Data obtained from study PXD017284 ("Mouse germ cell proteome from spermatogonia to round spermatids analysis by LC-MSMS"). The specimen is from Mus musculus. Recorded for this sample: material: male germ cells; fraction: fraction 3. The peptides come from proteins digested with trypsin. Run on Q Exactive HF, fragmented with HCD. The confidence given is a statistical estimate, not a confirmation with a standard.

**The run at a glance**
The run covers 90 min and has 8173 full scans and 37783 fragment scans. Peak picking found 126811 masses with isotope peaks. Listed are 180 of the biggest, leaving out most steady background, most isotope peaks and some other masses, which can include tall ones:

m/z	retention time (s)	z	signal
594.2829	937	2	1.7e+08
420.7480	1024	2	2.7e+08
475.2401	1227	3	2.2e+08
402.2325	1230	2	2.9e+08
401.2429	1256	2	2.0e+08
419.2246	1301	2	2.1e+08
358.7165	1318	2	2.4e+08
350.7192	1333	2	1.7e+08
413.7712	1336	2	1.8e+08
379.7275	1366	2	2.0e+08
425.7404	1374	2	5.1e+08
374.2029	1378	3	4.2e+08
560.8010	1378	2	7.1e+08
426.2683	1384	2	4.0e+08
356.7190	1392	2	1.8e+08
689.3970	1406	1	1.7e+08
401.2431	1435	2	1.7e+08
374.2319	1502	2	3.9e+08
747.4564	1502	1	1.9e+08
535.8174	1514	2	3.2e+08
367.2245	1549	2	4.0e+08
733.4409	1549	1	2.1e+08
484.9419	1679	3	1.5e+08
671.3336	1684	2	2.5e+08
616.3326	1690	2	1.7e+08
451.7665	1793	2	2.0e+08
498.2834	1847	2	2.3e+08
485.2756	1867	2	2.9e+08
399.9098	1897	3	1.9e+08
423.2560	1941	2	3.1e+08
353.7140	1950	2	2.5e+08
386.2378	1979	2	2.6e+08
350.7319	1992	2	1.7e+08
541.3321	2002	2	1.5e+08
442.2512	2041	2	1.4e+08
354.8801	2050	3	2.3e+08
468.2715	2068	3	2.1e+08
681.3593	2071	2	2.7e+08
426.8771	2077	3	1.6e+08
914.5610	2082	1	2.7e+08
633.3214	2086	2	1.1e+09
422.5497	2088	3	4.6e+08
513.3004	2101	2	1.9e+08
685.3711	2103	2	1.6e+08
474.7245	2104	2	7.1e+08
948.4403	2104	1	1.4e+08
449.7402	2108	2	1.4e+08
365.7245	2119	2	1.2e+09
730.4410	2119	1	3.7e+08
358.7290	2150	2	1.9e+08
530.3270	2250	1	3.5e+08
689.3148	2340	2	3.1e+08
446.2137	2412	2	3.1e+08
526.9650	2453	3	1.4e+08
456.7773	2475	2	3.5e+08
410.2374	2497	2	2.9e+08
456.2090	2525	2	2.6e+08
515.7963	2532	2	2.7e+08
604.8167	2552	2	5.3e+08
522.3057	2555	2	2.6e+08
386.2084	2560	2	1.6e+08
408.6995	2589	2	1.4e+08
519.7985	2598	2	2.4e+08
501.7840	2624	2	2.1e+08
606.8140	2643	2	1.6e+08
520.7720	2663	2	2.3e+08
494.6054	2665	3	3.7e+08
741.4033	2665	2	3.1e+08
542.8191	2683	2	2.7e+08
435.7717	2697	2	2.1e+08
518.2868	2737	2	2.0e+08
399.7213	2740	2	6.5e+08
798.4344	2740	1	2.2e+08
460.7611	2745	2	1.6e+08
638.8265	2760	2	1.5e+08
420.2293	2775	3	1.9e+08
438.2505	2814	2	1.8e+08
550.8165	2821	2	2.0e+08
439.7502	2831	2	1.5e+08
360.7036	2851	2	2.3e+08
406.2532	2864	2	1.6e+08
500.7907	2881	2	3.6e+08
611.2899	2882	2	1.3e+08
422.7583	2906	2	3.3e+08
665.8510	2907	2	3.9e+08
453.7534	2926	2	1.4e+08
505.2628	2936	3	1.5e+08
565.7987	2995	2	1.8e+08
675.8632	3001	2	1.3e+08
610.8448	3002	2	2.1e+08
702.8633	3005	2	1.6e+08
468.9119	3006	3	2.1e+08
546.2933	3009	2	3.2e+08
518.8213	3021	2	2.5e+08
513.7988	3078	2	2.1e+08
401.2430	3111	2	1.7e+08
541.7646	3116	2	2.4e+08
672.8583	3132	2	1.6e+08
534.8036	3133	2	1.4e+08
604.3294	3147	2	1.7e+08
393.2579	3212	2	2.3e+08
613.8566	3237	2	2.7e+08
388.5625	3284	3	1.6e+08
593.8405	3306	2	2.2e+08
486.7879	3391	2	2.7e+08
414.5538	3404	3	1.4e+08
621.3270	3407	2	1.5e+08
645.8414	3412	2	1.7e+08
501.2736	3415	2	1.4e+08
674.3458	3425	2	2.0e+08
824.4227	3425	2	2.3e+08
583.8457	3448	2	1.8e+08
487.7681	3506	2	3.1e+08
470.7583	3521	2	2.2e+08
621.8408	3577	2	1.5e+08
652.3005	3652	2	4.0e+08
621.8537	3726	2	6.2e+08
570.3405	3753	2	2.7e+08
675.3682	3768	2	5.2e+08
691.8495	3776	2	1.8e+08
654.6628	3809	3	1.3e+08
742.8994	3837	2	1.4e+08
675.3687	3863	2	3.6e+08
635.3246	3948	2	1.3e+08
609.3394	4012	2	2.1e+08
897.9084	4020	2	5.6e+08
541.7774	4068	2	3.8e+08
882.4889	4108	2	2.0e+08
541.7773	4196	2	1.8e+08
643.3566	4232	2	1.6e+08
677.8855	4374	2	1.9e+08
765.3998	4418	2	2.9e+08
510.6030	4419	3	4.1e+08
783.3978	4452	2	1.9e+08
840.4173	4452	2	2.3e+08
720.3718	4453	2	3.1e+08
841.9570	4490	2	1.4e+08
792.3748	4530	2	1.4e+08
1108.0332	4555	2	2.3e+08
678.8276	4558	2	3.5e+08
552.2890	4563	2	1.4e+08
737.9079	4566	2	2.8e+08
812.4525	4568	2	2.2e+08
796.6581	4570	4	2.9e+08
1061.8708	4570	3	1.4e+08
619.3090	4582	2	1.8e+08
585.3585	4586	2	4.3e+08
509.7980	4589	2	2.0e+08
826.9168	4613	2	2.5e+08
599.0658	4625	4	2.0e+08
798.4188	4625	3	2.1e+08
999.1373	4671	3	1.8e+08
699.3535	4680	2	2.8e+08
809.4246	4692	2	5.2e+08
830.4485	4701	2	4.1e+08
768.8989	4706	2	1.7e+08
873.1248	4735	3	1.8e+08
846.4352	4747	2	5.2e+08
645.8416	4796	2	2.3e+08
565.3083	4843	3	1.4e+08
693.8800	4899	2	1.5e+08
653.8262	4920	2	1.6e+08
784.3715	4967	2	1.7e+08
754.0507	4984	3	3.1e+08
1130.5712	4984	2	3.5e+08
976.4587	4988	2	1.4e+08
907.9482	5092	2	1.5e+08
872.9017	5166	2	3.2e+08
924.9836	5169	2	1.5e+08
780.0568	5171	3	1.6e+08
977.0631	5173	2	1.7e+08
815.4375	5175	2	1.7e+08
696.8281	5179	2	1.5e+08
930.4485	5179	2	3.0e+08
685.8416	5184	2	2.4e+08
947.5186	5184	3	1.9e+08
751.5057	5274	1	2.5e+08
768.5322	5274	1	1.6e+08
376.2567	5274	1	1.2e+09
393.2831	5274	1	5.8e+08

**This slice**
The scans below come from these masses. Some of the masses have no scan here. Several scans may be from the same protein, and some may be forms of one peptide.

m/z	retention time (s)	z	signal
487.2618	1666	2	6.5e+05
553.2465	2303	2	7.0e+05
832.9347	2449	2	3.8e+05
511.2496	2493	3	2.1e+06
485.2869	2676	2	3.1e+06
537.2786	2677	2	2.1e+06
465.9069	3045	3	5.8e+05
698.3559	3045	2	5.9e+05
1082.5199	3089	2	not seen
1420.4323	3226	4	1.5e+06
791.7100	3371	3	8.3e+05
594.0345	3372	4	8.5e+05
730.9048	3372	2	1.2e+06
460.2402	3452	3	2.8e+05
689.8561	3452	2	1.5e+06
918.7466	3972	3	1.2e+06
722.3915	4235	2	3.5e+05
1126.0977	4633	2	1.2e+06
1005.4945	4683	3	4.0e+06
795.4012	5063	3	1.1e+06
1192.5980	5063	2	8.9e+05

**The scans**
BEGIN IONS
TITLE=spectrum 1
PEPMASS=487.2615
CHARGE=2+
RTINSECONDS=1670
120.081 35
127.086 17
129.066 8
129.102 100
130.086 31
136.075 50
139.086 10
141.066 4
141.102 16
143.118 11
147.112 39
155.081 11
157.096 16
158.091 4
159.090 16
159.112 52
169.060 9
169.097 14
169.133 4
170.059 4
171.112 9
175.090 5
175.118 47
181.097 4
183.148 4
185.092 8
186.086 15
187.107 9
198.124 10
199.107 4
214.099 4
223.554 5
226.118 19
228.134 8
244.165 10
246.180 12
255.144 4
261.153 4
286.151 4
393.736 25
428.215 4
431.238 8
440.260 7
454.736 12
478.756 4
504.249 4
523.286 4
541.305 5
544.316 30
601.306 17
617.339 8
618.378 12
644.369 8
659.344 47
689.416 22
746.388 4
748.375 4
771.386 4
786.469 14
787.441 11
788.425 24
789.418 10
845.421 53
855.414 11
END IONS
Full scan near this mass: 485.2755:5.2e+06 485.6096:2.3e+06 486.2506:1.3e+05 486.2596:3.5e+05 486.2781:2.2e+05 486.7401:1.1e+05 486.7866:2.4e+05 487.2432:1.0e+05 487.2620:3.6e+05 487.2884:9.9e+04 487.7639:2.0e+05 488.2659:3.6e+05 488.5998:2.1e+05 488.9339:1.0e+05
Sequences that fit:
#1 KWDLQQR - very strong, 98%
From: Isoform 2 of Leucine-rich repeat-containing protein 49 (Lrrc49, Q91YK0-2) (or a close relative)
Peak identities: y1-NH3 (158.091); W immonium (159.090); y1 (175.118); y2-NH3 (286.151); y3 (431.238); y4 (544.316); y5 (659.344); y6 (845.421)

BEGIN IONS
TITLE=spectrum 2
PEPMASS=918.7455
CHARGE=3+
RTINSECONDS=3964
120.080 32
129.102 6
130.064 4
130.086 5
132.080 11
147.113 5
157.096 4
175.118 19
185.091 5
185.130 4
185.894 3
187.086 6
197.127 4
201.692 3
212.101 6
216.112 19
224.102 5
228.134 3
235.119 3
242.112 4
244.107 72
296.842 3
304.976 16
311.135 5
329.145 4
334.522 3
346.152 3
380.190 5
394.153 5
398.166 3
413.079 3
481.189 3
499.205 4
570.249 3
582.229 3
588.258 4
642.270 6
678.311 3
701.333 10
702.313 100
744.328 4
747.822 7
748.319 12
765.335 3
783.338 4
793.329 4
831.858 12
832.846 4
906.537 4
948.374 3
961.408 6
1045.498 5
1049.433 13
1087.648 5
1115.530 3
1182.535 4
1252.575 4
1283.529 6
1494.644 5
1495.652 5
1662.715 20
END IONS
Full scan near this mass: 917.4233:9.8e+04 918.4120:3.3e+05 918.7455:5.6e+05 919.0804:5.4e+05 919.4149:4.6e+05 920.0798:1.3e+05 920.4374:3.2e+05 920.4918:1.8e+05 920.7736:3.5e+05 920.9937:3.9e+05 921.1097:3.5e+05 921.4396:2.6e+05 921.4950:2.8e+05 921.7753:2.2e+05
Sequences that fit:
#1 GWFPSGSSTALPAPNPHTMDPGSGNDR selected as M+1 - strong, 90%
From: Putative monooxygenase p33MONOX (P33monox, Q9DBN4)
Peak identities: F immonium (120.080); internal-PS-CO (157.096); y1 (175.118); internal-PS (185.091); internal-PN (212.101); a2 (216.112); internal-PSG-H2O (224.102); internal-PH (235.119); internal-PSG (242.112); b2 (244.107); internal-PSGS (329.145); internal-PAPN (380.190); internal-PHTMD (582.229); y12^2+ (642.270); y7 (702.313); y14^2+ (747.822); y14^2+ isotope (748.319); y15^2+ (783.338); y16^2+ (831.858); y9 (948.374); y10 (1049.433); y12 (1283.529); y14 (1494.644); y14 isotope (1495.652); y16 (1662.715)

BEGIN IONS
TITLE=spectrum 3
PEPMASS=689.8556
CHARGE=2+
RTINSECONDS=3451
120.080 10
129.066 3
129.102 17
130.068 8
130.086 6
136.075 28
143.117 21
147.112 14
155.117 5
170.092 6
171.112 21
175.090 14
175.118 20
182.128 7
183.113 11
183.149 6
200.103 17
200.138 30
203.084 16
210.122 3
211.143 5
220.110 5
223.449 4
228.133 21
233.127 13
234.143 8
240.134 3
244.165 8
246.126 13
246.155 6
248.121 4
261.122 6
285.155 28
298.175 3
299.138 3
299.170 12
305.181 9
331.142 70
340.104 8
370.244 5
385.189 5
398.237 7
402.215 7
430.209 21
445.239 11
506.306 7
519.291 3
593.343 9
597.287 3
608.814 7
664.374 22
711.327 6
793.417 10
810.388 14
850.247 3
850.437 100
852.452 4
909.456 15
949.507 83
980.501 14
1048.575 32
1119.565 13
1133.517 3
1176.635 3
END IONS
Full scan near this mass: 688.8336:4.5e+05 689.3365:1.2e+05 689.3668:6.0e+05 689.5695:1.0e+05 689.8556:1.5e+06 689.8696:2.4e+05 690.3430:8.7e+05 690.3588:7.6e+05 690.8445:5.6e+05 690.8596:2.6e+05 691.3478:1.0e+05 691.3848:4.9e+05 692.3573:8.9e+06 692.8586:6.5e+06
Sequences that fit:
#1 MAQVVGEASFIAR - very strong, 99%
From: HEAT repeat-containing protein 5B (Heatr5b, Q8C547)
Peak identities: F immonium (120.080); a2 (175.090); y1 (175.118); internal-AQ (200.103); internal-QV-CO (200.138); b2 (203.084); internal-QV (228.133); y2 (246.155); internal-AQV (299.170); b3 (331.142); internal-AQVV (398.237); a4 (402.215); b4 (430.209); y4 (506.306); y5 (593.343); y6 (664.374); y7 (793.417); y8 (850.437); y9 (949.507); y10 (1048.575); y11 (1176.635)

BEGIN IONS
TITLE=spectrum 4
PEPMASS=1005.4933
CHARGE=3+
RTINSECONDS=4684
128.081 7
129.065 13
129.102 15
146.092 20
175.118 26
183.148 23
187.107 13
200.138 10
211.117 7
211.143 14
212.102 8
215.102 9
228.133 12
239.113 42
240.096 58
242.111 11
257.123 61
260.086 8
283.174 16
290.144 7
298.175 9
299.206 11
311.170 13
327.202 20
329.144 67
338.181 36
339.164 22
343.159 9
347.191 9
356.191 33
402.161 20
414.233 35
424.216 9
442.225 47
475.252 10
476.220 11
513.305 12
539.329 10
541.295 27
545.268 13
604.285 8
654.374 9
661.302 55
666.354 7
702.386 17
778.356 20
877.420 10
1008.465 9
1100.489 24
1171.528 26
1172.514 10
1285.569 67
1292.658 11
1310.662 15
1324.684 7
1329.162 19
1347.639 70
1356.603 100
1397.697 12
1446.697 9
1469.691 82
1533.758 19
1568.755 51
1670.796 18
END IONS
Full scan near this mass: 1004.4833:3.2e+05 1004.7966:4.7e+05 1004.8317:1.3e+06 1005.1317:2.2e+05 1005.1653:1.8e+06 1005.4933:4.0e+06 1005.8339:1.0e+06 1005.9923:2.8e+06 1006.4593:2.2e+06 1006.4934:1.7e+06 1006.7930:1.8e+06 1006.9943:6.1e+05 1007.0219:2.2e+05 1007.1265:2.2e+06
Sequences that fit:
#1 QQVPLSTATVSMVHSVPELMVSSEQAEK selected as M+2 - strong, 90%
From: RNA polymerase II subunit A C-terminal domain phosphatase (Ctdp1, Q7TSG2)
Peak identities: y1-H2O (129.102); b2-H2O (239.113); b2-NH3 (240.096); b2 (257.123); internal-PLS (298.175); internal-EQA (329.144); b3-H2O (338.181); b3-NH3 (339.164); y3 (347.191); b3 (356.191); y4 (475.252); y5 (604.285); y7 (778.356); y8 (877.420); y9 (1008.465); b13-H2O (1324.684); y25^2+ (1329.162); y12 (1347.639); y13 (1446.697); y14 (1533.758); y15 (1670.796)

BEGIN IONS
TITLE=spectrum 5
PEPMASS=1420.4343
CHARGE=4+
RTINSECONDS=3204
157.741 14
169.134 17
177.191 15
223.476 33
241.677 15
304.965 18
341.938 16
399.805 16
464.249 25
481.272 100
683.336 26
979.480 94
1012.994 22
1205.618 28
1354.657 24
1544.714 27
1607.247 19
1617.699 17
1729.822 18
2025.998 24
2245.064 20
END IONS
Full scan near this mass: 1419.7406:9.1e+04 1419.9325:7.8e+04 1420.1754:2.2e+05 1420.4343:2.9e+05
Sequences that fit: not identified

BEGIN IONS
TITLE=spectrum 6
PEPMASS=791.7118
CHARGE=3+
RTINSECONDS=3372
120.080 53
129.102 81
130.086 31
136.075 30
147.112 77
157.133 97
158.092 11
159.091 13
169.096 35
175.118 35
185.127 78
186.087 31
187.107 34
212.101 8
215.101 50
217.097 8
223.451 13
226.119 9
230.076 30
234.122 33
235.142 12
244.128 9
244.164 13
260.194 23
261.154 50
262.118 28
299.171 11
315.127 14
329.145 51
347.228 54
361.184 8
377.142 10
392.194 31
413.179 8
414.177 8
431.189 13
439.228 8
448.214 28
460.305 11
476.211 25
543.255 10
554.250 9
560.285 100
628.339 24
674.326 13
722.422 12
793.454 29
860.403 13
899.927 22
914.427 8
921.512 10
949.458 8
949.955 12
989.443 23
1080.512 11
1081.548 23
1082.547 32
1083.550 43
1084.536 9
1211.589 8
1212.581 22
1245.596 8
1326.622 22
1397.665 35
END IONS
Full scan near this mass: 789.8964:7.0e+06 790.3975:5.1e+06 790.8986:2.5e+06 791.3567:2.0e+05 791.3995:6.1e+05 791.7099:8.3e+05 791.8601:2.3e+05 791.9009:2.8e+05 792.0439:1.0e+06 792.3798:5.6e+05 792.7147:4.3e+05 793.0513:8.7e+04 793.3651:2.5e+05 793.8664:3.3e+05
Sequences that fit:
#1 VDNFVSTHLDKQEWNPAMNK - very strong, 99%
From: Biorientation of chromosomes in cell division protein 1 (Bod1, Q5SQY2)
Peak identities: F immonium (120.080); y1-H2O (129.102); y1-NH3 (130.086); y1 (147.112); W immonium (159.091); a2 (187.107); b2 (215.101); y2-NH3 (244.128); y2 (261.154); b3 (329.145); internal-NFV (361.184); internal-DNF (377.142); y3 (392.194); internal-NPAM (414.177); internal-STHL (439.228); a4 (448.214); b4 (476.211); y5-NH3 (543.255); y5 (560.285); y6 (674.326); y7 (860.403); y15^2+ (899.927); y16^2+ (949.458); y16^2+ isotope (949.955); y8 (989.443); y10 (1245.596)

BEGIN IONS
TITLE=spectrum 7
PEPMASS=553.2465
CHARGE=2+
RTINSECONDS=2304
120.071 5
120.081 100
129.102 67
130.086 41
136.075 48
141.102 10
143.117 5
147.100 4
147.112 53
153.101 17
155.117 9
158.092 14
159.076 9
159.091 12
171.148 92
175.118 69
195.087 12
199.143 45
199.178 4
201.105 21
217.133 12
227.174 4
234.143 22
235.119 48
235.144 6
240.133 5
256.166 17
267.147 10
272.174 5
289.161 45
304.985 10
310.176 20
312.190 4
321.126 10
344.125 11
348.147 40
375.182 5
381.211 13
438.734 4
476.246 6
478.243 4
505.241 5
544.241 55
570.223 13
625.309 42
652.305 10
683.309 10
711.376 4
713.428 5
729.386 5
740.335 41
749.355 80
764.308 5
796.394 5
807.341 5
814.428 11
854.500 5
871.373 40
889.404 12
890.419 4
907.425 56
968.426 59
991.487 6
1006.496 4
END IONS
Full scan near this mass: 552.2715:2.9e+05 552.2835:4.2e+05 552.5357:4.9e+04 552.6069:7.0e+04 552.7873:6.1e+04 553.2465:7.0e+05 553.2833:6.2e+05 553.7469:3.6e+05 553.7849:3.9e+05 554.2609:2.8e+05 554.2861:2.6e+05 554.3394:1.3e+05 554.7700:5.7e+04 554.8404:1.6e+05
Sequences that fit:
#1 HPMDFATMR - very strong, 99%
From: Bromodomain-containing protein 1 (Brd1, G5E8P1)
Peak identities: F immonium (120.081); y1-NH3 (158.092); y1 (175.118); b2 (235.119); internal-PMD (344.125); b3-H2O (348.147); y4 (478.243); prec-H2O^2+ (544.241); y5 (625.309); y6 (740.335); y7 (871.373); y8 (968.426)

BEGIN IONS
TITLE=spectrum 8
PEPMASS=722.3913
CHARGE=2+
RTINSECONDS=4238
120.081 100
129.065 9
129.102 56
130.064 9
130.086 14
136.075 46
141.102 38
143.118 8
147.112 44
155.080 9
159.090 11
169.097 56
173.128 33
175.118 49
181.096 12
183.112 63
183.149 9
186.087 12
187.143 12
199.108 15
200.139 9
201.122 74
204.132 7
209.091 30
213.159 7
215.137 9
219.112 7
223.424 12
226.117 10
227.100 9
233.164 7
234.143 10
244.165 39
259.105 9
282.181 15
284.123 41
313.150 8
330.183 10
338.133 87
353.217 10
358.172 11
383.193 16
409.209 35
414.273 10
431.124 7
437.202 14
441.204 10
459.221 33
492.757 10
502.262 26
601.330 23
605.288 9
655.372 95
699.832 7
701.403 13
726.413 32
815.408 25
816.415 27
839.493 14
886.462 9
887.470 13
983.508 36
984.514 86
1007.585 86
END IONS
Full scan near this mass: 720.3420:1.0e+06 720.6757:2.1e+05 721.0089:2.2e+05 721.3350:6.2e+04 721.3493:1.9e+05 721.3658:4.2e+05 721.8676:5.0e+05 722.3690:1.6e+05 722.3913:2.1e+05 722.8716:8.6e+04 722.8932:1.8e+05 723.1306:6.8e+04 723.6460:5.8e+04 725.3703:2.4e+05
Sequences that fit:
#1 [Gln->pyro-Glu]-QPEVPALAPSGPLGK - very strong, 99%
From: Putative monooxygenase p33MONOX (P33monox, Q9DBN4)
Peak identities: y1-H2O (129.102); y1-NH3 (130.086); y1 (147.112); a2 (181.096); y2 (204.132); b2 (209.091); internal-PAL (282.181); internal-APSG (313.150); b3 (338.133); internal-PALA (353.217); a4 (409.209); y4 (414.273); b4 (437.202); b6 (605.288); y7 (655.372); y8 (726.413); y9 (839.493); b9 (886.462); y11 (1007.585)

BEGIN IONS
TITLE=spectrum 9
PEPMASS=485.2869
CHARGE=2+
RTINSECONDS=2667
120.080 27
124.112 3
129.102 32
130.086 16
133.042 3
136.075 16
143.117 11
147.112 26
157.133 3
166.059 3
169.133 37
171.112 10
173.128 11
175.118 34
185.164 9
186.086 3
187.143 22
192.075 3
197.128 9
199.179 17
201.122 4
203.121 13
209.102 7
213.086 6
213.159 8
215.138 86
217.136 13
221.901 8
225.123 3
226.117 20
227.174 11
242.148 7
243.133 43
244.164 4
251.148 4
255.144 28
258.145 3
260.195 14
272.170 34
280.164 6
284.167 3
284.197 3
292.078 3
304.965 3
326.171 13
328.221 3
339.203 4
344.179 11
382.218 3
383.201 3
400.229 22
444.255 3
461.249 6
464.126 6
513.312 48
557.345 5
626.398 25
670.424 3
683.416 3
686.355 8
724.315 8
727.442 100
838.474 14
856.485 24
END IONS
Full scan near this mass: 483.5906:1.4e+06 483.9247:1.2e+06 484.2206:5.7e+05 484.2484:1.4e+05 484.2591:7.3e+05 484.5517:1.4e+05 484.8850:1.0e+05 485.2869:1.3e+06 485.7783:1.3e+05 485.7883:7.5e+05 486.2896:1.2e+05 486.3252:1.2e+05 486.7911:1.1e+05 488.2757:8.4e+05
Sequences that fit:
#1 LETLLQPR - very strong, 99%
From: Bromodomain-containing protein 1 (Brd1, G5E8P1)
Peak identities: y1 (175.118); internal-LL-CO (199.179); a2 (215.138); b2-H2O (225.123); internal-QP (226.117); internal-LL (227.174); internal-LQ (242.148); b2 (243.133); y2-NH3 (255.144); y2 (272.170); b3-H2O (326.171); internal-TLL (328.221); internal-LQP (339.203); b3 (344.179); y3-H2O (382.218); y3-NH3 (383.201); y3 (400.229); y4 (513.312); y5 (626.398); y6 (727.442); y7-H2O (838.474); y7 (856.485)

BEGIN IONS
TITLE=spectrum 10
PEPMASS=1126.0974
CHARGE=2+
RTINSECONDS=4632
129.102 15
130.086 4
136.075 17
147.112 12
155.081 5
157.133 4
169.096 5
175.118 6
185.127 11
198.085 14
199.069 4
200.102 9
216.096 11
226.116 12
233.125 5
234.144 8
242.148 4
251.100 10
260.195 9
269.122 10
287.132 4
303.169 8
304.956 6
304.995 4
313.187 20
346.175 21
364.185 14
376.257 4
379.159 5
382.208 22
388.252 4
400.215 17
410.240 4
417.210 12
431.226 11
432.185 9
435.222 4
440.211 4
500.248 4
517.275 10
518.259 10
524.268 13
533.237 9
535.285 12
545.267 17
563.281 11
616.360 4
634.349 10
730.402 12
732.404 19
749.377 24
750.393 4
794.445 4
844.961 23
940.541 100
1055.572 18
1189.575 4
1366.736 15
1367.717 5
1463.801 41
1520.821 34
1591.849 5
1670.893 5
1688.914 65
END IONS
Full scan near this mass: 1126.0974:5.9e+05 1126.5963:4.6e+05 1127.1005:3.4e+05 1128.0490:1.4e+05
Sequences that fit:
#1 LAQSYPAGPPTLDPINDLQLK - very strong, 99%
From: Superkiller complex protein 2 (Skic2, Q6NZR5)
Peak identities: y1-H2O (129.102); y1-NH3 (130.086); Y immonium (136.075); y1 (147.112); internal-GP (155.081); a2 (157.133); internal-PA (169.096); b2 (185.127); internal-QS-H2O (198.085); internal-AQ (200.102); internal-QS (216.096); internal-PAG (226.116); internal-LQ (242.148); internal-SY (251.100); y2 (260.195); internal-AQS-H2O (269.122); internal-AQS (287.132); b3 (313.187); internal-QSY (379.159); b4-H2O (382.208); y3 (388.252); b4 (400.215); internal-DPIN (440.211); internal-PPTLD (524.268); a5 (535.285); b5-H2O (545.267); b5 (563.281); y5 (616.360); y6 (730.402); y13^2+ (732.404); y16^2+ (844.961); y8 (940.541); y9 (1055.572); y12 (1366.736); y13 (1463.801); y14 (1520.821); y15 (1591.849); y16-H2O (1670.893); y16 (1688.914)

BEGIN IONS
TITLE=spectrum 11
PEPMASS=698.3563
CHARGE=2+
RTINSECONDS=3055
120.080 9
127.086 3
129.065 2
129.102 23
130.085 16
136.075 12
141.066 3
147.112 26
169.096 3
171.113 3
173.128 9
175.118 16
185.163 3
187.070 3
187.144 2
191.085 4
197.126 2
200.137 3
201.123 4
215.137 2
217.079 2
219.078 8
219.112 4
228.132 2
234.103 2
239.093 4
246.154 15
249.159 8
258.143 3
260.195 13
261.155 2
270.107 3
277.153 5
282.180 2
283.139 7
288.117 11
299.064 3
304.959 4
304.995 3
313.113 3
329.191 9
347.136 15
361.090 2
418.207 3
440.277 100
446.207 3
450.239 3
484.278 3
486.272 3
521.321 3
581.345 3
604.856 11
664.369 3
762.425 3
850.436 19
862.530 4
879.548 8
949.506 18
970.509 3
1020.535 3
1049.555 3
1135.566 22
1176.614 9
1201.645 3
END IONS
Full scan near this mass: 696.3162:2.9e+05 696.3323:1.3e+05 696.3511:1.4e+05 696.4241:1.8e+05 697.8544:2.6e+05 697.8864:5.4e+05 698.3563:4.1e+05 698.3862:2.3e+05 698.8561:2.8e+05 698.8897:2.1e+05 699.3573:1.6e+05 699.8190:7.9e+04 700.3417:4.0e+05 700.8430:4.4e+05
Sequences that fit:
#1 M[Oxidation]AQVVGEASFIAR selected as M+1 - very strong, 99%
From: HEAT repeat-containing protein 5B (Heatr5b, Q8C547)
Peak identities: F immonium (120.080); y1 (175.118); a2 (191.085); b2 (219.078); y2 (246.154); internal-EAS-H2O (270.107); b3-CH4SO (283.139); internal-EAS (288.117); b3 (347.136); a4 (418.207); b4 (446.207); y6 (664.369); y8 (850.436); y9 (949.506)

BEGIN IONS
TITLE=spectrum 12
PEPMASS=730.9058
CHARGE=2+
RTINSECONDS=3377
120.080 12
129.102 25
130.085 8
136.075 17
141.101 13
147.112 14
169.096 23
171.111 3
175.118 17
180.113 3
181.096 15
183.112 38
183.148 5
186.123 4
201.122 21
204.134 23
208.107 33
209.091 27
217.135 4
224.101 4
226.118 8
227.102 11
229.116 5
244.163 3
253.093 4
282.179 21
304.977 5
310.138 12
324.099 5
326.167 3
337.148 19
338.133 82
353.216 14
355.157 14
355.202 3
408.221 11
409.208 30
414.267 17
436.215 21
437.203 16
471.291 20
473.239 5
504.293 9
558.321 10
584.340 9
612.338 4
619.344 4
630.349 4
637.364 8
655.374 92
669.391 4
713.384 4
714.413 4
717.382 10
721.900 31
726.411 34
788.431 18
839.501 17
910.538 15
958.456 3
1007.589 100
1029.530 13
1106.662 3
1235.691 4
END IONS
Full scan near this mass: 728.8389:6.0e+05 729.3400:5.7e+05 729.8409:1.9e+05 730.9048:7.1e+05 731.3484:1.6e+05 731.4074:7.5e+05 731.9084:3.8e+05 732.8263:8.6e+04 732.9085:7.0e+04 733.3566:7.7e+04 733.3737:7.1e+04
Against scan 8, this peptide measures about 17.03 Da heavier. Recurring here: that scan's y1, y2, y4, y7, y8, y9 and y11. Shifted by that mass: that scan's b2 to 226.118, b3 to 355.157.
Sequences that fit:
#1 QPEVPALAPSGPLGK - very strong, 99%
From: Putative monooxygenase p33MONOX (P33monox, Q9DBN4)
Peak identities: y1-H2O (129.102); y1-NH3 (130.085); internal-PA-CO (141.101); y1 (147.112); internal-PA (169.096); internal-LG (171.111); y2-H2O (186.123); internal-EV-CO (201.122); y2 (204.134); b2-H2O (208.107); b2-NH3 (209.091); b2 (226.118); internal-PE (227.102); internal-EV (229.116); internal-PAL (282.179); internal-PEV (326.167); b3-H2O (337.148); b3-NH3 (338.133); internal-PALA (353.216); b3 (355.157); y8-NH3^2+ (355.202); y4 (414.267); b4-H2O (436.215); b4-NH3 (437.203); y5 (471.291); y11^2+ (504.293); y6 (558.321); y7-H2O (637.364); y7 (655.374); b7-H2O (717.382); prec-H2O^2+ (721.900); y8 (726.411); b8-H2O (788.431); y9 (839.501); y10 (910.538); y11 (1007.589); b11-H2O (1029.530); y12 (1106.662); y13 (1235.691)

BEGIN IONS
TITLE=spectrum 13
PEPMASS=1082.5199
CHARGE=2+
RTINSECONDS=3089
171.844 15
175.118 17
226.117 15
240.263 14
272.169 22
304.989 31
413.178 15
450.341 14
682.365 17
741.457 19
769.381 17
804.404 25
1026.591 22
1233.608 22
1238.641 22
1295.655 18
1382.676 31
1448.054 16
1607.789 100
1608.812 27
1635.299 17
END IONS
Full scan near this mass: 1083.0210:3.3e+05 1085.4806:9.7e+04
Sequences that fit:
#1 SGPWEPQSGPATLSSPANQPR - strong, 90%
From: ER degradation-enhancing alpha-mannosidase-like protein 2 (Edem2, Q8BJT9)
Peak identities: y1 (175.118); internal-PQ (226.117); y2 (272.169); internal-PWE (413.178); y6 (682.365); y7 (769.381); y16^2+ (804.404); y12 (1238.641); y13 (1295.655); y14 (1382.676); y16 (1607.789)

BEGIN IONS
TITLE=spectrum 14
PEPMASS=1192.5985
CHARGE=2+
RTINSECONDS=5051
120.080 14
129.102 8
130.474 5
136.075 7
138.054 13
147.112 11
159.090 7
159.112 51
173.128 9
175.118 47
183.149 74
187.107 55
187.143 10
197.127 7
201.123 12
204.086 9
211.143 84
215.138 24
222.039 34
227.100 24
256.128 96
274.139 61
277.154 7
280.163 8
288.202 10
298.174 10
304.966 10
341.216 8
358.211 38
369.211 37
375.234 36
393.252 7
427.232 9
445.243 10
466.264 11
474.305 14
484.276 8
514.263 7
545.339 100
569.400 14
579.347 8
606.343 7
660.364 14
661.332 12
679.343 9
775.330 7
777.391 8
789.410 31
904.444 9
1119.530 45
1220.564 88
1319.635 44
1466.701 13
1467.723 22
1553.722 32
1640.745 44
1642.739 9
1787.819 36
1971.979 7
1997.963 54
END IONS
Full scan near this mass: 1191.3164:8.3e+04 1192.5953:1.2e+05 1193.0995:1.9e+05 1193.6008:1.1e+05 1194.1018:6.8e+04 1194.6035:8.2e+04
Sequences that fit:
#1 SVSLPIFSSFVTSQDEN[Deamidated]AVSLR - very strong, 99%
From: Ribosomal L1 domain-containing protein 1 (Rsl1d1, Q8BVY0)
Peak identities: F immonium (120.080); a2 (159.112); internal-SL-CO (173.128); y1 (175.118); internal-LP-CO (183.149); b2 (187.107); internal-SL (201.123); internal-LP (211.143); b3-H2O (256.128); b3 (274.139); internal-SLP-H2O (280.163); y2 (288.202); internal-SLP (298.174); y3-NH3 (358.211); b4-H2O (369.211); y3 (375.234); internal-PIFS (445.243); b5-H2O (466.264); y4 (474.305); b5 (484.276); y5 (545.339); b6-H2O (579.347); y6 (660.364); internal-PIFSSF (679.343); y7 (789.410); y8 (904.444); y10 (1119.530); y11 (1220.564); y12 (1319.635); y13 (1466.701); y14 (1553.722); y15 (1640.745); y16 (1787.819); y18 (1997.963)

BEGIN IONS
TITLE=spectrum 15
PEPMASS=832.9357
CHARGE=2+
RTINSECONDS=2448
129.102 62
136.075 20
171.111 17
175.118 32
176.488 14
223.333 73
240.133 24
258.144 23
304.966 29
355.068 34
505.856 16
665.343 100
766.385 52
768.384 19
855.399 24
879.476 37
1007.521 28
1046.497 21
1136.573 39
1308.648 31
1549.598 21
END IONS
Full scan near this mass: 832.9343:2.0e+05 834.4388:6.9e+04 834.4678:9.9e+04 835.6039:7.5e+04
Sequences that fit:
#1 GLSVTAEQITPHGAGAR - very strong, 99%
From: ATPase family, AAA domain containing 2B (Atad2b, E9Q166)
Peak identities: b2 (171.111); y1 (175.118); b3-H2O (240.133); b3 (258.144); y7 (665.343); y8 (766.385); b8-H2O (768.384); y9 (879.476); y10 (1007.521); y11 (1136.573); y13 (1308.648)

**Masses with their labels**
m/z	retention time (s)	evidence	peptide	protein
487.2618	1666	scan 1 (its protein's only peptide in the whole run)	KWDLQQR	Lrrc49 (or a close relative) (rests on one peptide)
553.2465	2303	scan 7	HPMDFATMR	Brd1
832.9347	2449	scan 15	GLSVTAEQITPHGAGAR	Atad2b
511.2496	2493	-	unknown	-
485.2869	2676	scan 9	LETLLQPR	Brd1
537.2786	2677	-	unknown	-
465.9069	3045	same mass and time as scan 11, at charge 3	M[Oxidation]AQVVGEASFIAR selected as M+1	Heatr5b
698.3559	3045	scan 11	M[Oxidation]AQVVGEASFIAR selected as M+1	Heatr5b
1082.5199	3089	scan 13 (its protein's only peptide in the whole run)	SGPWEPQSGPATLSSPANQPR	Edem2 (rests on one peptide)
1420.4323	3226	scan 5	unknown	-
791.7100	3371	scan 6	VDNFVSTHLDKQEWNPAMNK	Bod1
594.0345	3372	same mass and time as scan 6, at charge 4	VDNFVSTHLDKQEWNPAMNK	Bod1
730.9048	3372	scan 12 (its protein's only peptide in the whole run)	QPEVPALAPSGPLGK	P33monox (rests on one peptide)
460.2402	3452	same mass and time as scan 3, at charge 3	MAQVVGEASFIAR	Heatr5b
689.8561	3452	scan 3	MAQVVGEASFIAR	Heatr5b
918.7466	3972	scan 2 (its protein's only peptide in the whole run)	GWFPSGSSTALPAPNPHTMDPGSGNDR selected as M+1	P33monox (rests on one peptide)
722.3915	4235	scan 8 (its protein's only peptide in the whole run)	[Gln->pyro-Glu]-QPEVPALAPSGPLGK	P33monox (rests on one peptide)
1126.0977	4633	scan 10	LAQSYPAGPPTLDPINDLQLK	Skic2
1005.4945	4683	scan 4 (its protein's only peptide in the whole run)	QQVPLSTATVSMVHSVPELMVSSEQAEK selected as M+2	Ctdp1 (rests on one peptide)
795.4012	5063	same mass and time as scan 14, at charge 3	SVSLPIFSSFVTSQDEN[Deamidated]AVSLR	Rsl1d1
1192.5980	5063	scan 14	SVSLPIFSSFVTSQDEN[Deamidated]AVSLR	Rsl1d1

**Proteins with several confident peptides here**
- Scans 2, 8 and 12: 2 peptides of Putative monooxygenase p33MONOX (P33monox, Q9DBN4). These scans cover residues 5-19 and 190-216 of its 303 residues.
- Scans 7 and 9: 2 peptides of Bromodomain-containing protein 1 (Brd1, G5E8P1). These scans cover residues 605-613 and 791-798 of its 1058 residues.